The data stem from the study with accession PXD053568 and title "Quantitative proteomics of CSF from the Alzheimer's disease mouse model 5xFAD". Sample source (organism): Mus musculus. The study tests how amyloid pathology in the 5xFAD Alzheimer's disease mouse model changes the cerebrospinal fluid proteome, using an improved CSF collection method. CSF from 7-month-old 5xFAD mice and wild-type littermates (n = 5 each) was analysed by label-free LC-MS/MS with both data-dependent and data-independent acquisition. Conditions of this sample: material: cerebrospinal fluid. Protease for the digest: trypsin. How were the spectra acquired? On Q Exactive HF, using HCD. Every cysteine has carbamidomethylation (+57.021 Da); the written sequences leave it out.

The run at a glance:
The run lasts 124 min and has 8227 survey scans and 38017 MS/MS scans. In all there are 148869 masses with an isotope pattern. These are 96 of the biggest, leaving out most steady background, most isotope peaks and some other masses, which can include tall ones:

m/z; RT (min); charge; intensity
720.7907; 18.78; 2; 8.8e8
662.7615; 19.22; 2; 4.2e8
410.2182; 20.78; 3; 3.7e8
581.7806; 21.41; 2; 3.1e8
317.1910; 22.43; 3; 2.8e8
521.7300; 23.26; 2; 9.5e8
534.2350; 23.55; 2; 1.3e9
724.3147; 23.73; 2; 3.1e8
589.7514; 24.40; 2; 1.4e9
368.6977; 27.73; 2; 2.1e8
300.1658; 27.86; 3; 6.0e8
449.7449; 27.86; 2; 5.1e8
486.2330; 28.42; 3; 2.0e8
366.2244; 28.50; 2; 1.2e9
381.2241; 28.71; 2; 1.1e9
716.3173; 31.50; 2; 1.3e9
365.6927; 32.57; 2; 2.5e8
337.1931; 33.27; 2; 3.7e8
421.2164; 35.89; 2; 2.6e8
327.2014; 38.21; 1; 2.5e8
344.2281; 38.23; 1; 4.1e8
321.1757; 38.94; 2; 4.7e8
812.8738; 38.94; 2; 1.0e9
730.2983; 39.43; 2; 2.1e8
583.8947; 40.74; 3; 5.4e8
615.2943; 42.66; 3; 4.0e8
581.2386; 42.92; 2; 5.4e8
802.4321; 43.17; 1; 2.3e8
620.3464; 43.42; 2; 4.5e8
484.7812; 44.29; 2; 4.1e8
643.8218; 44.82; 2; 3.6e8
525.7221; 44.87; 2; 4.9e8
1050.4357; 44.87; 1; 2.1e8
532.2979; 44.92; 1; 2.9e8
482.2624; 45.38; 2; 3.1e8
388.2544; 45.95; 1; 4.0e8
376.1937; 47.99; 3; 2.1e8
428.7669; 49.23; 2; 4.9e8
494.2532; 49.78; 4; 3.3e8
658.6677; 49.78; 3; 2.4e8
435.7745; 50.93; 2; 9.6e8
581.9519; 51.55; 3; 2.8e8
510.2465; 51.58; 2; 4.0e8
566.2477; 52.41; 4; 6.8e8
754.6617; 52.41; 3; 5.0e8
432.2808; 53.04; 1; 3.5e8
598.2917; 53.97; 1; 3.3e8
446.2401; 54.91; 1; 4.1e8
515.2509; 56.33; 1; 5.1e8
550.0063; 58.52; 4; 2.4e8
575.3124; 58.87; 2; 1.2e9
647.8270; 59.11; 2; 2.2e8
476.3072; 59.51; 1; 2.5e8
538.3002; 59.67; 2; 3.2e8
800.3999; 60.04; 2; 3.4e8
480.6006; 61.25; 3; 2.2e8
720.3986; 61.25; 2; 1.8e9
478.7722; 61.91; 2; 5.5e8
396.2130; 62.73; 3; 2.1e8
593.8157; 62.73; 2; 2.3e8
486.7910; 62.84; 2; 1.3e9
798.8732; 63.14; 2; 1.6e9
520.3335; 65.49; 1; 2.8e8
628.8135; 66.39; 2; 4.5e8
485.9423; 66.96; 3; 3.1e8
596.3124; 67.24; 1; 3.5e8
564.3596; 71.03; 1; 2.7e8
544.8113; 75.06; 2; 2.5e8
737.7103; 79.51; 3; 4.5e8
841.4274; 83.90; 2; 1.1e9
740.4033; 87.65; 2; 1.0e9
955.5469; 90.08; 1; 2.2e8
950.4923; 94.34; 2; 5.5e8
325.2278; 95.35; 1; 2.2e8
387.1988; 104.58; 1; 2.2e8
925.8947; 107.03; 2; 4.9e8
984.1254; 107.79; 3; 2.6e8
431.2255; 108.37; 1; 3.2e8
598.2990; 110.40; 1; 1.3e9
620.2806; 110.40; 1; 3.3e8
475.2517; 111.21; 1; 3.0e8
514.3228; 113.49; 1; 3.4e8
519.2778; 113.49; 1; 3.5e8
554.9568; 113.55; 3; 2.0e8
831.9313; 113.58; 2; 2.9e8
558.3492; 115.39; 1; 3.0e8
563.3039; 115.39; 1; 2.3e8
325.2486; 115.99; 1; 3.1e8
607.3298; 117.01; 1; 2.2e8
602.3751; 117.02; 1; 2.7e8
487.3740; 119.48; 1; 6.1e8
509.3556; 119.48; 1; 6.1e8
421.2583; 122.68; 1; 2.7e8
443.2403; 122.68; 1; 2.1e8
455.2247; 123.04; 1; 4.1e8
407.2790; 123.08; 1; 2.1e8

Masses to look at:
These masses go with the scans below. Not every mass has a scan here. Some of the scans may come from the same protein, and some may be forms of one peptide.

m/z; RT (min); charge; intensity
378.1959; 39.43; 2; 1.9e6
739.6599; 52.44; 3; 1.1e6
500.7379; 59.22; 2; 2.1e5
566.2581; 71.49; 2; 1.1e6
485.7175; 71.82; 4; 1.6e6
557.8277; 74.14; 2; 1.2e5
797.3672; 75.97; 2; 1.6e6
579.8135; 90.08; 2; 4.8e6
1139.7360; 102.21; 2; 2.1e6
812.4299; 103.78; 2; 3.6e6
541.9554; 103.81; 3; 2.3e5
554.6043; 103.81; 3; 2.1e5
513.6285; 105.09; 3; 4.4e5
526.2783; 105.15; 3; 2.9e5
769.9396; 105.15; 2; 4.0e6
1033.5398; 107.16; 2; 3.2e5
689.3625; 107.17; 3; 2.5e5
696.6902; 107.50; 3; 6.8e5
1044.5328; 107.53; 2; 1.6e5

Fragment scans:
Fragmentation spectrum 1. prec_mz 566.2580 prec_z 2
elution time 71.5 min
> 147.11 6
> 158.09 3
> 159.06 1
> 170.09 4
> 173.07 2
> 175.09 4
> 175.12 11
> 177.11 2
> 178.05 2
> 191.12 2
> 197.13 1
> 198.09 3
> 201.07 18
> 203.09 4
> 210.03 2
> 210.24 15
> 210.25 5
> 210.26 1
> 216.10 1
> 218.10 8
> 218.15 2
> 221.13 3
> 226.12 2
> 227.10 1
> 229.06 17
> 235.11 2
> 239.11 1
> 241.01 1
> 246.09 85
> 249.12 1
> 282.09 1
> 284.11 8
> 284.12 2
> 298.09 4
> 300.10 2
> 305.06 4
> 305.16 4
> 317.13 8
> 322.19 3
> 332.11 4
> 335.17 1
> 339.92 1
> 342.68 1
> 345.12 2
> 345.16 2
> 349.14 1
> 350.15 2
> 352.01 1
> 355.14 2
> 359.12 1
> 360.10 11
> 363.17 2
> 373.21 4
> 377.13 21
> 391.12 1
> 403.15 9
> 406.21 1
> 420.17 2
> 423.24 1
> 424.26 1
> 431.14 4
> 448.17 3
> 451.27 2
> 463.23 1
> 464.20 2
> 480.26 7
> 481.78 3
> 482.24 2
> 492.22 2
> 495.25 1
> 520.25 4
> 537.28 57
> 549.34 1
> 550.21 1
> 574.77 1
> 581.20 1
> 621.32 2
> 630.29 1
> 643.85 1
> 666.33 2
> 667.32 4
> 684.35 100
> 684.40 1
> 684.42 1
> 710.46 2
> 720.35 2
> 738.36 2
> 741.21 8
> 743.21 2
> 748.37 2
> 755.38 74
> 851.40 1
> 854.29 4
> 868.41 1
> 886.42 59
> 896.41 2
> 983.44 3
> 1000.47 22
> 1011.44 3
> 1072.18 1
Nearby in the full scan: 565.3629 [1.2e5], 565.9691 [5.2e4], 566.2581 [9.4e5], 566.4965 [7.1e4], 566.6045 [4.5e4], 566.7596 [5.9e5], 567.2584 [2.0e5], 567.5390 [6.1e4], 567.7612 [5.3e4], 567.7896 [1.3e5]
Assignment: MNMAFGGTFR
Chance of being right: 99%
Fragment matches: {"y6": 684.35, "b2": 246.09, "y7": 755.38, "y8": 886.42, "y5": 537.28, "y9": 1000.47, "b3": 377.13, "b2-NH3": 229.06, "b3-NH3": 360.10, "y1": 175.12, "int NMA": 317.13, "a2": 218.10, "y4": 480.26, "int MA-CO": 175.09, "y6-NH3": 667.32, "b4-NH3": 431.14, "y5-NH3": 520.25, "y2-NH3": 305.16, "int MA": 203.09, "int GGT-H2O": 198.09, "y1-NH3": 158.09, "y9-NH3": 983.44, "y2": 322.19, "b4": 448.17, "int TF-CO": 221.13, "y7-NH3": 738.36, "int MAF": 350.15, "a4": 420.17, "y9-NH3²⁺": 492.22, "int NMAF": 464.20, "int FGGT": 363.17, "y6-H2O": 666.33, "int TF": 249.12, "y4-NH3": 463.23, "b3-H2O": 359.12, "a3": 349.14, "y3-NH3": 406.21, "y3": 423.24, "int GGT": 216.10, "y8-H2O": 868.41, "y6²⁺": 342.68}

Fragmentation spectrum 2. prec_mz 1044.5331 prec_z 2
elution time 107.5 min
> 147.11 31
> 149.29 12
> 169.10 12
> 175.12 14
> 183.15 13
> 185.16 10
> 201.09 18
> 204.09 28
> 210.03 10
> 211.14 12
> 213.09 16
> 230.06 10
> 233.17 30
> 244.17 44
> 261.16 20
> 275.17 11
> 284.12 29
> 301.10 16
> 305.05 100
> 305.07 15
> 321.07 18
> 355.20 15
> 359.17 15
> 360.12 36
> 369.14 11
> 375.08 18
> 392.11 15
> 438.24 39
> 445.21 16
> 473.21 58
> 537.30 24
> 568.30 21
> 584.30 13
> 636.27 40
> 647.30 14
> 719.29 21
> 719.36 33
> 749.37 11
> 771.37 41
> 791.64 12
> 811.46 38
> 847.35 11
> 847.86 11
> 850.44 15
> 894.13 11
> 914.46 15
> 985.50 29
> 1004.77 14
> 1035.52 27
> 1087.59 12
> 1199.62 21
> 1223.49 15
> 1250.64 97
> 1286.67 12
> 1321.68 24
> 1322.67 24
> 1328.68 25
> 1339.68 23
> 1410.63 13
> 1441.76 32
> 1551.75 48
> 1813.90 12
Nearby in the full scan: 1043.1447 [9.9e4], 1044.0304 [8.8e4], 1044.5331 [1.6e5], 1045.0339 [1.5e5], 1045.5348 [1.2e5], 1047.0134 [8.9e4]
Assignment: FLEQELETITIPDVYGAK with a sodium ion in place of a proton (+21.982 Da); the site is not settled
Chance of being right: 90%
Fragment matches: {"b13": 1551.75, "y7": 771.37, "y4": 438.24, "y13": 1441.76, "y1": 147.11, "a2": 233.17, "y9": 985.50, "prec-H2O²⁺": 1035.52, "y12": 1328.68, "y5": 537.30, "b2": 261.16, "y16²⁺": 914.46, "b5": 647.30, "b15": 1813.90, "y3": 275.17}

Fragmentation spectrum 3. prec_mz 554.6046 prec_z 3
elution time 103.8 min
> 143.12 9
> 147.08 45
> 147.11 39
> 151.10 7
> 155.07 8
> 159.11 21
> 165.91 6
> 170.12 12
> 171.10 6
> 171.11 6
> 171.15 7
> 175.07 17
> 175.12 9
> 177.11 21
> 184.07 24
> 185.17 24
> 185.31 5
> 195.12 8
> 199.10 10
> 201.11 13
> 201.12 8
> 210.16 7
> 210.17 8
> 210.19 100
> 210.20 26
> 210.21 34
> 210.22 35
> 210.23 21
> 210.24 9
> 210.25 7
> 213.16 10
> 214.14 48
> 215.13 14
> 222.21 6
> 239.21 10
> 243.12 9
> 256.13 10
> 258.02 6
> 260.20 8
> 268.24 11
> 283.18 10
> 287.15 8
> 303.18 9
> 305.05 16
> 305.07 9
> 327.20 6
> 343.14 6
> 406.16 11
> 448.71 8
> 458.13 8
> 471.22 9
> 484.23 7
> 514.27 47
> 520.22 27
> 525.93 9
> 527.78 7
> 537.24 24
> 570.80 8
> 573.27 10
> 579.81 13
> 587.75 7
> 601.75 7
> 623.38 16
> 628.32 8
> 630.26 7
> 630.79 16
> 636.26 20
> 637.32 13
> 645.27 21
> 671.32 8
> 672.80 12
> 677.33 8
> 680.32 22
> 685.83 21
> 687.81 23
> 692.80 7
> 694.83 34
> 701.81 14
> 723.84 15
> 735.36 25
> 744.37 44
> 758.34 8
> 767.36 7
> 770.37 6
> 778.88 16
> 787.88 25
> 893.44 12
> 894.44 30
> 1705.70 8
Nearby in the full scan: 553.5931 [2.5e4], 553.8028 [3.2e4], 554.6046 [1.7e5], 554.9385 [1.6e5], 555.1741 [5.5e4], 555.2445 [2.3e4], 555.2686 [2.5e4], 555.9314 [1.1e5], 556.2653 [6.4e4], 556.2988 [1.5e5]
Assignment: SSVDDLVGIDYSLLK, carrying a calcium ion in place of two protons (+37.947 Da) at an undetermined site
Chance of being right: 90%
Fragment matches: {"a2": 147.08, "y13²⁺": 744.37, "y1": 147.11, "y12²⁺": 694.83, "y13-H2O²⁺": 735.36, "y14²⁺": 787.88, "y12-H2O²⁺": 685.83, "b2": 175.07, "y5": 623.38, "y14-H2O²⁺": 778.88, "y11²⁺": 637.32, "y10²⁺": 579.81, "b3-H2O": 256.13, "y11-H2O²⁺": 628.32, "y2": 260.20, "y10-H2O²⁺": 570.80, "y6-H2O": 758.34}

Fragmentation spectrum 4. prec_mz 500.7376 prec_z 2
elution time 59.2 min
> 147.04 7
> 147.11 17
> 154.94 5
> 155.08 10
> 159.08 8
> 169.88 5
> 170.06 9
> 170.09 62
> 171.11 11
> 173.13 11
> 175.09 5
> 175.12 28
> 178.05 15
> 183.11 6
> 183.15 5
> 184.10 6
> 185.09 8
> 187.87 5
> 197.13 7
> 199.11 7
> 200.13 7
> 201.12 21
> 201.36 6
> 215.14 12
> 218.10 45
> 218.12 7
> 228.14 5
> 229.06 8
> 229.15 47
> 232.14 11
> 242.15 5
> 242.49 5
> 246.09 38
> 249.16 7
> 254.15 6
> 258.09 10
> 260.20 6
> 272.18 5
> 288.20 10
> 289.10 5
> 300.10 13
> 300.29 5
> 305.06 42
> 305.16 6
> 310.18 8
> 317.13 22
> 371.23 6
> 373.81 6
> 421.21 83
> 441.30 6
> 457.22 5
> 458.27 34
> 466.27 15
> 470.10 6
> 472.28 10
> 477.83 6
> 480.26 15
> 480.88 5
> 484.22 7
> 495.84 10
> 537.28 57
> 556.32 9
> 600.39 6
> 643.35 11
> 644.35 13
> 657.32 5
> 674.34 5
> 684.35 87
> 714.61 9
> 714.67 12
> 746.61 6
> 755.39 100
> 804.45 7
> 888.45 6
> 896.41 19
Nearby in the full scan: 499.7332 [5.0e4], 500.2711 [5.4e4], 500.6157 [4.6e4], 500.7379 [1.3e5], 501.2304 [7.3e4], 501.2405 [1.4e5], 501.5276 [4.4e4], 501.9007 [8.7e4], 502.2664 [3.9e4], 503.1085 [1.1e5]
Relative to scan 1, this peptide measures about 131.04 Da lighter. The peaks in common include scan 1's y1, y4, y5, y6 and y7. Shifted by that mass: that scan's b3 to 246.09 (b2 here), b4 to 317.13 (b3 here).
Assignment: NMAFGGTFR
Chance of being right: 99%
Fragment matches: {"y7": 755.39, "y6": 684.35, "y5": 537.28, "a2": 218.10, "b2": 246.09, "y1": 175.12, "b3": 317.13, "y4": 480.26, "b3-NH3": 300.10, "b2-NH3": 229.06, "y2-NH3": 305.16}

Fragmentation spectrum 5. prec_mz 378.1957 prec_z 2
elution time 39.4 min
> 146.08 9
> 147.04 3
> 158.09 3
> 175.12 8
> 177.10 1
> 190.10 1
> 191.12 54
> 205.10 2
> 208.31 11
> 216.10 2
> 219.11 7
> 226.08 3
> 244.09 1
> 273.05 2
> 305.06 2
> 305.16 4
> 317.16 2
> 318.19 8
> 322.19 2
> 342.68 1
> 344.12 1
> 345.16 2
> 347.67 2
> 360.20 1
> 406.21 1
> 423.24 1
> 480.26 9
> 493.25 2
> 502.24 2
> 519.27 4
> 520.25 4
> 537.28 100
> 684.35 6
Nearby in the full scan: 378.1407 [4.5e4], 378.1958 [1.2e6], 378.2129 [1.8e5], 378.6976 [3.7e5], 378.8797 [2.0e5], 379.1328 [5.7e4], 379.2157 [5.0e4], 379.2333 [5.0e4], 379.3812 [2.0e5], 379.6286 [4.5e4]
Relative to scan 4, this peptide measures about 245.08 Da lighter. The peaks in common include that scan's y1, y4, y5 and y6.
Assignment: AFGGTFR
Chance of being right: 99%
Fragment matches: {"y5": 537.28, "a2": 191.12, "y4": 480.26, "y1": 175.12, "b2": 219.11, "y6": 684.35, "y5-NH3": 520.25, "y5-H2O": 519.27, "y2-NH3": 305.16, "y1-NH3": 158.09, "int GGT": 216.10, "int FG": 205.10, "y2": 322.19, "int FG-CO": 177.10, "y3": 423.24, "y6²⁺": 342.68, "y3-NH3": 406.21}

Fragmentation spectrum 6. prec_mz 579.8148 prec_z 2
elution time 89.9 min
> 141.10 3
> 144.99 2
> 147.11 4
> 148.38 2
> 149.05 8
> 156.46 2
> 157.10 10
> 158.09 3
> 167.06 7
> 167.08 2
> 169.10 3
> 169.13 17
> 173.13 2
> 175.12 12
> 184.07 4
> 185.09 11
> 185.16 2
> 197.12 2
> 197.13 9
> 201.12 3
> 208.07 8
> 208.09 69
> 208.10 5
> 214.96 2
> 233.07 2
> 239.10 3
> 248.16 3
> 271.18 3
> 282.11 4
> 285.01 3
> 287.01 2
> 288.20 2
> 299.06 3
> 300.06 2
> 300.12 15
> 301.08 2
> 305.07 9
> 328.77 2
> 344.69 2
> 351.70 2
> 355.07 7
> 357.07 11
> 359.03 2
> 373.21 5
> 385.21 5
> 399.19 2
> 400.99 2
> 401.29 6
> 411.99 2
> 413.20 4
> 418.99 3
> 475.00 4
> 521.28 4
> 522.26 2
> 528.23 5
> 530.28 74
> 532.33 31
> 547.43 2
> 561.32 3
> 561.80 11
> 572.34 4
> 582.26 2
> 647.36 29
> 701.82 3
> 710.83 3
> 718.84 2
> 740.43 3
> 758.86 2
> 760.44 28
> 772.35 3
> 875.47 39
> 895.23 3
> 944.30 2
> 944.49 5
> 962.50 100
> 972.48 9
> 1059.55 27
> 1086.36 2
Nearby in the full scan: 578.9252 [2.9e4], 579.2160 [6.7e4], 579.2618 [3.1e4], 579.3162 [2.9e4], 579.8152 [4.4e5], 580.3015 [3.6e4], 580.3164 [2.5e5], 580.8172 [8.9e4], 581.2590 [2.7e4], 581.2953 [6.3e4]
Assignment: VPSDLDMLLR
Chance of being right: 99%
Fragment matches: {"y8": 962.50, "y9²⁺": 530.28, "y7": 875.47, "y4": 532.33, "y5": 647.36, "y6": 760.44, "y9": 1059.55, "a2": 169.13, "int PSD": 300.12, "y1": 175.12, "int PS": 185.09, "int PS-CO": 157.10, "b2": 197.13, "y3": 401.29, "y8-H2O": 944.49, "int PSDLD": 528.23, "y9-H2O²⁺": 521.28, "int PSD-H2O": 282.11, "int PSDL": 413.20, "y2-NH3": 271.18, "y1-NH3": 158.09, "y2": 288.20, "b4": 399.19, "int PS-H2O": 167.08}

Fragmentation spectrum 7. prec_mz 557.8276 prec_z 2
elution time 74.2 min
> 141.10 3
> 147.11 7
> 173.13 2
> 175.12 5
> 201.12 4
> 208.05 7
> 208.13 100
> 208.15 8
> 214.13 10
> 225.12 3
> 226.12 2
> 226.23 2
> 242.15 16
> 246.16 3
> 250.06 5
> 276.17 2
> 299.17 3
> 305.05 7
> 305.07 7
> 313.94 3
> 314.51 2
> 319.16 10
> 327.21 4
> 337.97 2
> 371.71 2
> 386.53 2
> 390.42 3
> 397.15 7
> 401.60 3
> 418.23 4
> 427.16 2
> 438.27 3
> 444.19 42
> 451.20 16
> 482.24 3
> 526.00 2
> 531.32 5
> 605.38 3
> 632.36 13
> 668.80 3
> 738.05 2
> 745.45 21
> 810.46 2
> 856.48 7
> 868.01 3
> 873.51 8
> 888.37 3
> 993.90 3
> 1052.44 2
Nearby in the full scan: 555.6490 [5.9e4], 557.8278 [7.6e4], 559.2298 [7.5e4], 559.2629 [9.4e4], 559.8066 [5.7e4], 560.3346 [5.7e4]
Assignment: GALQLTLVGDK
Chance of being right: 99%
Fragment matches: {"y7": 745.45, "b3": 242.15, "y6": 632.36, "y3": 319.16, "y8": 873.51, "y1": 147.11, "y8-NH3": 856.48, "y5": 531.32, "y4": 418.23}

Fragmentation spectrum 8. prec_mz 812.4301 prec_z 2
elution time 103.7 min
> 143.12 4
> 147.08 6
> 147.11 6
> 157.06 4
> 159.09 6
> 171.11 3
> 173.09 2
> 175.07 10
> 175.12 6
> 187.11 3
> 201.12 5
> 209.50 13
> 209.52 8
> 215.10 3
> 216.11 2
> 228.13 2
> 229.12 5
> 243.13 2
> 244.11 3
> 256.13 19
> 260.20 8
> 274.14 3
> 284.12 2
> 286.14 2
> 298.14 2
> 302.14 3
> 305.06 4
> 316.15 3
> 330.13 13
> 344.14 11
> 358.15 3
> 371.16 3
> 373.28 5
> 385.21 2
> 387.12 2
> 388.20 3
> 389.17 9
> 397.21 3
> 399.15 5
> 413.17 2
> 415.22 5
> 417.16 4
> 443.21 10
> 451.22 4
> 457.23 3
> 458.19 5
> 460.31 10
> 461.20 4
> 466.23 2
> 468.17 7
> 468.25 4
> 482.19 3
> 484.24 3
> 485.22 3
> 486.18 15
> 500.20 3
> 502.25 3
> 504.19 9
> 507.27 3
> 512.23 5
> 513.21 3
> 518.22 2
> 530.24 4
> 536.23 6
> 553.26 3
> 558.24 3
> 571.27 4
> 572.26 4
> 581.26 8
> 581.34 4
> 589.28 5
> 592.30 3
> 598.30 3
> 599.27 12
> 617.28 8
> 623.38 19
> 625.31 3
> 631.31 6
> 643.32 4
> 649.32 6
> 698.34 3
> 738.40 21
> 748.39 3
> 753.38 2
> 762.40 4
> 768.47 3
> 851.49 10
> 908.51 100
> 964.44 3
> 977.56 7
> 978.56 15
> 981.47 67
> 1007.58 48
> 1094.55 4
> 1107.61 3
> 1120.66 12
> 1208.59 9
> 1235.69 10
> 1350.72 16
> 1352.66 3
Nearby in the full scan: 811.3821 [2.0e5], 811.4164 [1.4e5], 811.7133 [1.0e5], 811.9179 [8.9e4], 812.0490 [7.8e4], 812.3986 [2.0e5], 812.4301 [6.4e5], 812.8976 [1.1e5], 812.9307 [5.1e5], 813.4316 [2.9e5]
Against scan 3, the neutral mass is about 37.95 Da lighter. Shared peaks include scan 3's b2, y1, y2 and y5.
Assignment: SSVDDLVGIDYSLLK
Chance of being right: 99%
Fragment matches: {"y8": 908.51, "y9": 1007.58, "y6": 738.40, "y5": 623.38, "b3-H2O": 256.13, "y12": 1350.72, "b5-H2O": 486.18, "int VDD": 330.13, "b6-H2O": 599.27, "y10": 1120.66, "int DDL": 344.14, "y4": 460.31, "int VDDL": 443.21, "b2": 175.07, "y7": 851.49, "y11": 1235.69, "b5": 504.19, "b4": 389.17, "y2": 260.20, "b6": 617.28, "y1": 147.11, "a2": 147.08, "int DL": 229.12, "a6": 589.28, "y3": 373.28, "int SL": 201.12, "int GI-CO": 143.12, "int SVDD": 417.16, "b2-H2O": 157.06, "int GI": 171.11, "int VD": 215.10, "int SVD": 302.14, "b4-H2O": 371.16, "b3": 274.14, "int SV": 187.11, "b7-H2O": 698.34, "int SVD-H2O": 284.12, "int DLVG": 385.21, "int GID": 286.14}

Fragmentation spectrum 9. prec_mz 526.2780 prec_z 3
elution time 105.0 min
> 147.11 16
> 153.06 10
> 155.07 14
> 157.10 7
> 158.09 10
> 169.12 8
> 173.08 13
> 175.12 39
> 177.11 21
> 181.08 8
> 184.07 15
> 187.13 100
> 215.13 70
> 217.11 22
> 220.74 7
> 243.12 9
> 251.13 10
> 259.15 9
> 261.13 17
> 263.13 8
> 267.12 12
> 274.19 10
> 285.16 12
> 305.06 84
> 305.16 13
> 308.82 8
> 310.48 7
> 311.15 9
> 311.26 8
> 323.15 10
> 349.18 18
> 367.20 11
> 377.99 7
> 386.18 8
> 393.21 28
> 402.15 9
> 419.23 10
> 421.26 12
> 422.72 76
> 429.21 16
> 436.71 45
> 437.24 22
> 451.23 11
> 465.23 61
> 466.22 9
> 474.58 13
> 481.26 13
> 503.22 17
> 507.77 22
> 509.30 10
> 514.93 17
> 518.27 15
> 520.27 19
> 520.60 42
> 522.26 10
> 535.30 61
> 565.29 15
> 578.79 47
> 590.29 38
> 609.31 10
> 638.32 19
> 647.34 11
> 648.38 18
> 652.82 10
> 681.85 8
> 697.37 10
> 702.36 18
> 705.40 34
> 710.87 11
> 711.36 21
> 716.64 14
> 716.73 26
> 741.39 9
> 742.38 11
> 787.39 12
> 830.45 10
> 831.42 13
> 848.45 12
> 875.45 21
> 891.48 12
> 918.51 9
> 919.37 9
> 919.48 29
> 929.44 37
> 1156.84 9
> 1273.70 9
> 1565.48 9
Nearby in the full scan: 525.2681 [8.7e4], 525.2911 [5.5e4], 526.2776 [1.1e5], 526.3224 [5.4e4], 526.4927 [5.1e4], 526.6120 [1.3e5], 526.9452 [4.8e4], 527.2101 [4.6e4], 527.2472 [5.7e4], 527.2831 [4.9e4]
Assignment: GVQIPLPEGINFVR + a calcium ion in place of two protons (+37.947 Da) (site open)
Chance of being right: 90%
Fragment matches: {"y4": 535.30, "prec-NH3³⁺": 520.60, "y1": 175.12, "y10²⁺": 590.29, "b9": 929.44, "y6": 705.40, "y11-NH3²⁺": 638.32, "prec-H2O³⁺": 520.27, "y12-NH3²⁺": 702.36, "y5": 648.38, "y4-NH3": 518.27, "y3": 421.26, "b3": 285.16, "y12²⁺": 710.87, "y2": 274.19, "y1-NH3": 158.09, "b2": 157.10}

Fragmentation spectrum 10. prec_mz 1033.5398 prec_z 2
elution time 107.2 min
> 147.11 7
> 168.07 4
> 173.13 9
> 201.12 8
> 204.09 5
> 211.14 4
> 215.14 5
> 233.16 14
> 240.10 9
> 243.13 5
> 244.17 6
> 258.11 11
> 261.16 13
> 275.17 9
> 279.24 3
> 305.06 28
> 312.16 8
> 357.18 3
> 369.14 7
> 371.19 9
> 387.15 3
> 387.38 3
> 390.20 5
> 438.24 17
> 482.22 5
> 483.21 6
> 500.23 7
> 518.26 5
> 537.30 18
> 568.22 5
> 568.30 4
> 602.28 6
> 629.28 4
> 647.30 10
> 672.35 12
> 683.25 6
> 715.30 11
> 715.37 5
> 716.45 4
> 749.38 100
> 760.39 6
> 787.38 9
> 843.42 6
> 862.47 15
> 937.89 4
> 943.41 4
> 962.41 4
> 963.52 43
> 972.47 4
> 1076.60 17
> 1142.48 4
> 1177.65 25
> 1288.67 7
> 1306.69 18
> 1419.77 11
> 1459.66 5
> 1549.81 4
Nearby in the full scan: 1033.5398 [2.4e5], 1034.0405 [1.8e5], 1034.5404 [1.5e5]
Compared with scan 2, the neutral mass is about 21.99 Da lighter. The peaks in common include that scan's b2, b5, y1, y3, y4 and y5. Moved by the same mass: scan 2's y7 to 749.38, y9 to 963.52, y12 to 1306.69, y13 to 1419.77.
Assignment: FLEQELETITIPDVYGAK
Chance of being right: 99%
Fragment matches: {"y7": 749.38, "y9": 963.52, "y11": 1177.65, "y12": 1306.69, "y5": 537.30, "y4": 438.24, "y10": 1076.60, "y8": 862.47, "a2": 233.16, "b2": 261.16, "y13": 1419.77, "int EQ": 258.11, "b5": 647.30, "int LEQ": 371.19, "int EQ-H2O": 240.10, "y3": 275.17, "int PDV": 312.16, "y2-NH3": 201.12, "y1": 147.11, "y12-H2O": 1288.67, "int EQE-H2O": 369.14, "int LEQE": 500.23, "b6": 760.39, "b3": 390.20, "int LE": 243.13, "b4": 518.26, "int TI": 215.14, "int IP": 211.14, "b8-H2O": 972.47, "int EQE": 387.15}

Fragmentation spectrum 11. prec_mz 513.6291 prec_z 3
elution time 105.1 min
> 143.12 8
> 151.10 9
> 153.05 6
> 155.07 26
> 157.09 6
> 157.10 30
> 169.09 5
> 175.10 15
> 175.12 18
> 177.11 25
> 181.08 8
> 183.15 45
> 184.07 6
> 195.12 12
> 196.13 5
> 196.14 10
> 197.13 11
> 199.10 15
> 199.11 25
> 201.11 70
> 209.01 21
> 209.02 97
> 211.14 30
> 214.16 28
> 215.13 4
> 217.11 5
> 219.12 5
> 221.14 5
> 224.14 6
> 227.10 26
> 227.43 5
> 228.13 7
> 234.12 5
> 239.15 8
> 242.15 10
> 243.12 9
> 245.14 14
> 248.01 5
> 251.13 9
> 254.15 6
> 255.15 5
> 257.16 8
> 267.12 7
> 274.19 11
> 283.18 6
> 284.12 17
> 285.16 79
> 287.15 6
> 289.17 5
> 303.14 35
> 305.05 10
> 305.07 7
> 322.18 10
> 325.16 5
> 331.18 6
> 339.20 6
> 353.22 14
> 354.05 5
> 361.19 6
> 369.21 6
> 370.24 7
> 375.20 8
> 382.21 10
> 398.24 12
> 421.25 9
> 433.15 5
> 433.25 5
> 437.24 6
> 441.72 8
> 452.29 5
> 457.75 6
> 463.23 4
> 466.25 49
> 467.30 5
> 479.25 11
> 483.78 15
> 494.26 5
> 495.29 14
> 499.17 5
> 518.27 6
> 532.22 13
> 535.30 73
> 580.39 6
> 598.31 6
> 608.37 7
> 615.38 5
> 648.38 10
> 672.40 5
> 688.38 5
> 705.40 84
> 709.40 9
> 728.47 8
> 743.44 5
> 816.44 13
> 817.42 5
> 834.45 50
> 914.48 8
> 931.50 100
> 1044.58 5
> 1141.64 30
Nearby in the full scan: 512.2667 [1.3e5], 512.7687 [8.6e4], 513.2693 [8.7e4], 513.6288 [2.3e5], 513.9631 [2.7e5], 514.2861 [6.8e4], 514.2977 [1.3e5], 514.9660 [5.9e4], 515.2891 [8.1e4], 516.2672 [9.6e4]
Relative to scan 9, this peptide measures about 37.95 Da lighter. Shared peaks include scan 9's b2, b3, y1, y2, y4, y5 and y6.
Assignment: GVQIPLPEGINFVR
Chance of being right: 99%
Fragment matches: {"y8": 931.50, "y6": 705.40, "b3": 285.16, "y4": 535.30, "y7": 834.45, "y8²⁺": 466.25, "int IP-CO": 183.15, "int IP": 211.14, "y10": 1141.64, "b2": 157.10, "int QI-CO": 214.16, "int PE": 227.10, "int PE-CO": 199.11, "y1": 175.12, "int PEG": 284.12, "b5": 495.29, "y7-H2O": 816.44, "b4": 398.24, "y2": 274.19, "int QI": 242.15, "y5": 648.38, "a3": 257.16, "int INF": 375.20, "int VQ": 228.13, "b6": 608.37, "a4": 370.24, "y4-NH3": 518.27, "int QIP": 339.20, "y8-NH3²⁺": 457.75, "int NFV": 361.19, "int PLPE": 437.24, "a6": 580.39, "a5": 467.30, "y9": 1044.58, "y6-NH3": 688.38, "int QIPL": 452.29, "int PLPEG": 494.26, "y7-NH3": 817.42}

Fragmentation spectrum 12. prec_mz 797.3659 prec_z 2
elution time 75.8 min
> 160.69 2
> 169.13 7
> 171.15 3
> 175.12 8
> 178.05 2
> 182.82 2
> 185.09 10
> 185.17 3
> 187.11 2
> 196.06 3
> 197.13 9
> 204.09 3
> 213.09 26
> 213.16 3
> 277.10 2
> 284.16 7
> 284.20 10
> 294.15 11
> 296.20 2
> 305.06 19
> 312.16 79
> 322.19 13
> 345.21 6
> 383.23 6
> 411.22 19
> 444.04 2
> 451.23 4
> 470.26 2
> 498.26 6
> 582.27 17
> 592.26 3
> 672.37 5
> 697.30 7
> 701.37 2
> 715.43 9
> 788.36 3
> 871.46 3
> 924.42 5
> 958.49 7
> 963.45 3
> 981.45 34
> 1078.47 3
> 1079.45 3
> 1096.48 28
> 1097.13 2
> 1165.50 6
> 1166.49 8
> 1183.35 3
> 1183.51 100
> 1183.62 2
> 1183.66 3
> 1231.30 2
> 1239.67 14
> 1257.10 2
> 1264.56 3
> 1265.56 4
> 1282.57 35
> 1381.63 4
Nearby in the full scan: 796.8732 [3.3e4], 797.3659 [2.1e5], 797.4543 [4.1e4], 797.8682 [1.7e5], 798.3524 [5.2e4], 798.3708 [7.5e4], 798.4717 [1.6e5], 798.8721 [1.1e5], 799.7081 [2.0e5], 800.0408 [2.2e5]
Assignment: DPVVSN(+0.98)GNLDMEFR
Chance of being right: 99%
Fragment matches: {"y10": 1183.51, "b3": 312.16, "y11": 1282.57, "y8": 981.45, "y9": 1096.48, "b2": 213.09, "b4": 411.22, "y4": 582.27, "y2": 322.19, "b3-H2O": 294.15, "a2": 185.09, "int PV": 197.13, "y1": 175.12, "y10-NH3": 1166.49, "int PV-CO": 169.13, "a3": 284.16, "y5": 697.30, "a4": 383.23, "b5": 498.26, "y10-H2O": 1165.50, "y7": 924.42, "y3": 451.23, "y12": 1381.63, "y11-H2O+i": 1265.56, "y11-H2O": 1264.56, "y9-NH3": 1079.45, "prec-H2O²⁺": 788.36, "y9-H2O": 1078.47, "y10²⁺": 592.26, "int PVV": 296.20, "a5": 470.26, "int VS": 187.11}

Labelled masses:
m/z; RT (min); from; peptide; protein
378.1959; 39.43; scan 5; AFGGTFR; Pltp
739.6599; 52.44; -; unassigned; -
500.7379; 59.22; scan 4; NMAFGGTFR; Pltp
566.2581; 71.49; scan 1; MNMAFGGTFR; Pltp
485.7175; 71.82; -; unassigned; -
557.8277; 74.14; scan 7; GALQLTLVGDK; Pltp
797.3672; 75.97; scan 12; DPVVSN(+0.98)GNLDMEFR; Pltp
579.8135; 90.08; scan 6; VPSDLDMLLR; Pltp
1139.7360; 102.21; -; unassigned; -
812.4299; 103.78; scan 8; SSVDDLVGIDYSLLK; Pltp
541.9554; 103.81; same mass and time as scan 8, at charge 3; SSVDDLVGIDYSLLK; Pltp
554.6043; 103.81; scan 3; SSVDDLVGIDYSLLK with a calcium ion in place of two protons (+37.947 Da) (unlocalised); Pltp
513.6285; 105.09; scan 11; GVQIPLPEGINFVR; Pltp
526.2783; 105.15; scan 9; GVQIPLPEGINFVR plus a calcium ion in place of two protons (+37.947 Da), site not determined; Pltp
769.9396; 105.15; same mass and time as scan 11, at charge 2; GVQIPLPEGINFVR; Pltp
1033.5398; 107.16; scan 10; FLEQELETITIPDVYGAK; Pltp
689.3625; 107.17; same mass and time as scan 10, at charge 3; FLEQELETITIPDVYGAK; Pltp
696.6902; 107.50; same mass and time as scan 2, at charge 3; FLEQELETITIPDVYGAK + a sodium ion in place of a proton (+21.982 Da) (site open); Pltp
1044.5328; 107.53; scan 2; FLEQELETITIPDVYGAK + a sodium ion in place of a proton (+21.982 Da) (site open); Pltp

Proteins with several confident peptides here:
- Scans 1, 2, 3, 4, 5, 6, 7, 8, 9, 10, 11 and 12: 9 peptides of Phospholipid transfer protein (Pltp, P55065). These scans cover residues 41-58, 153-162, 207-235, 284-304 and 433-446 of its 493 residues.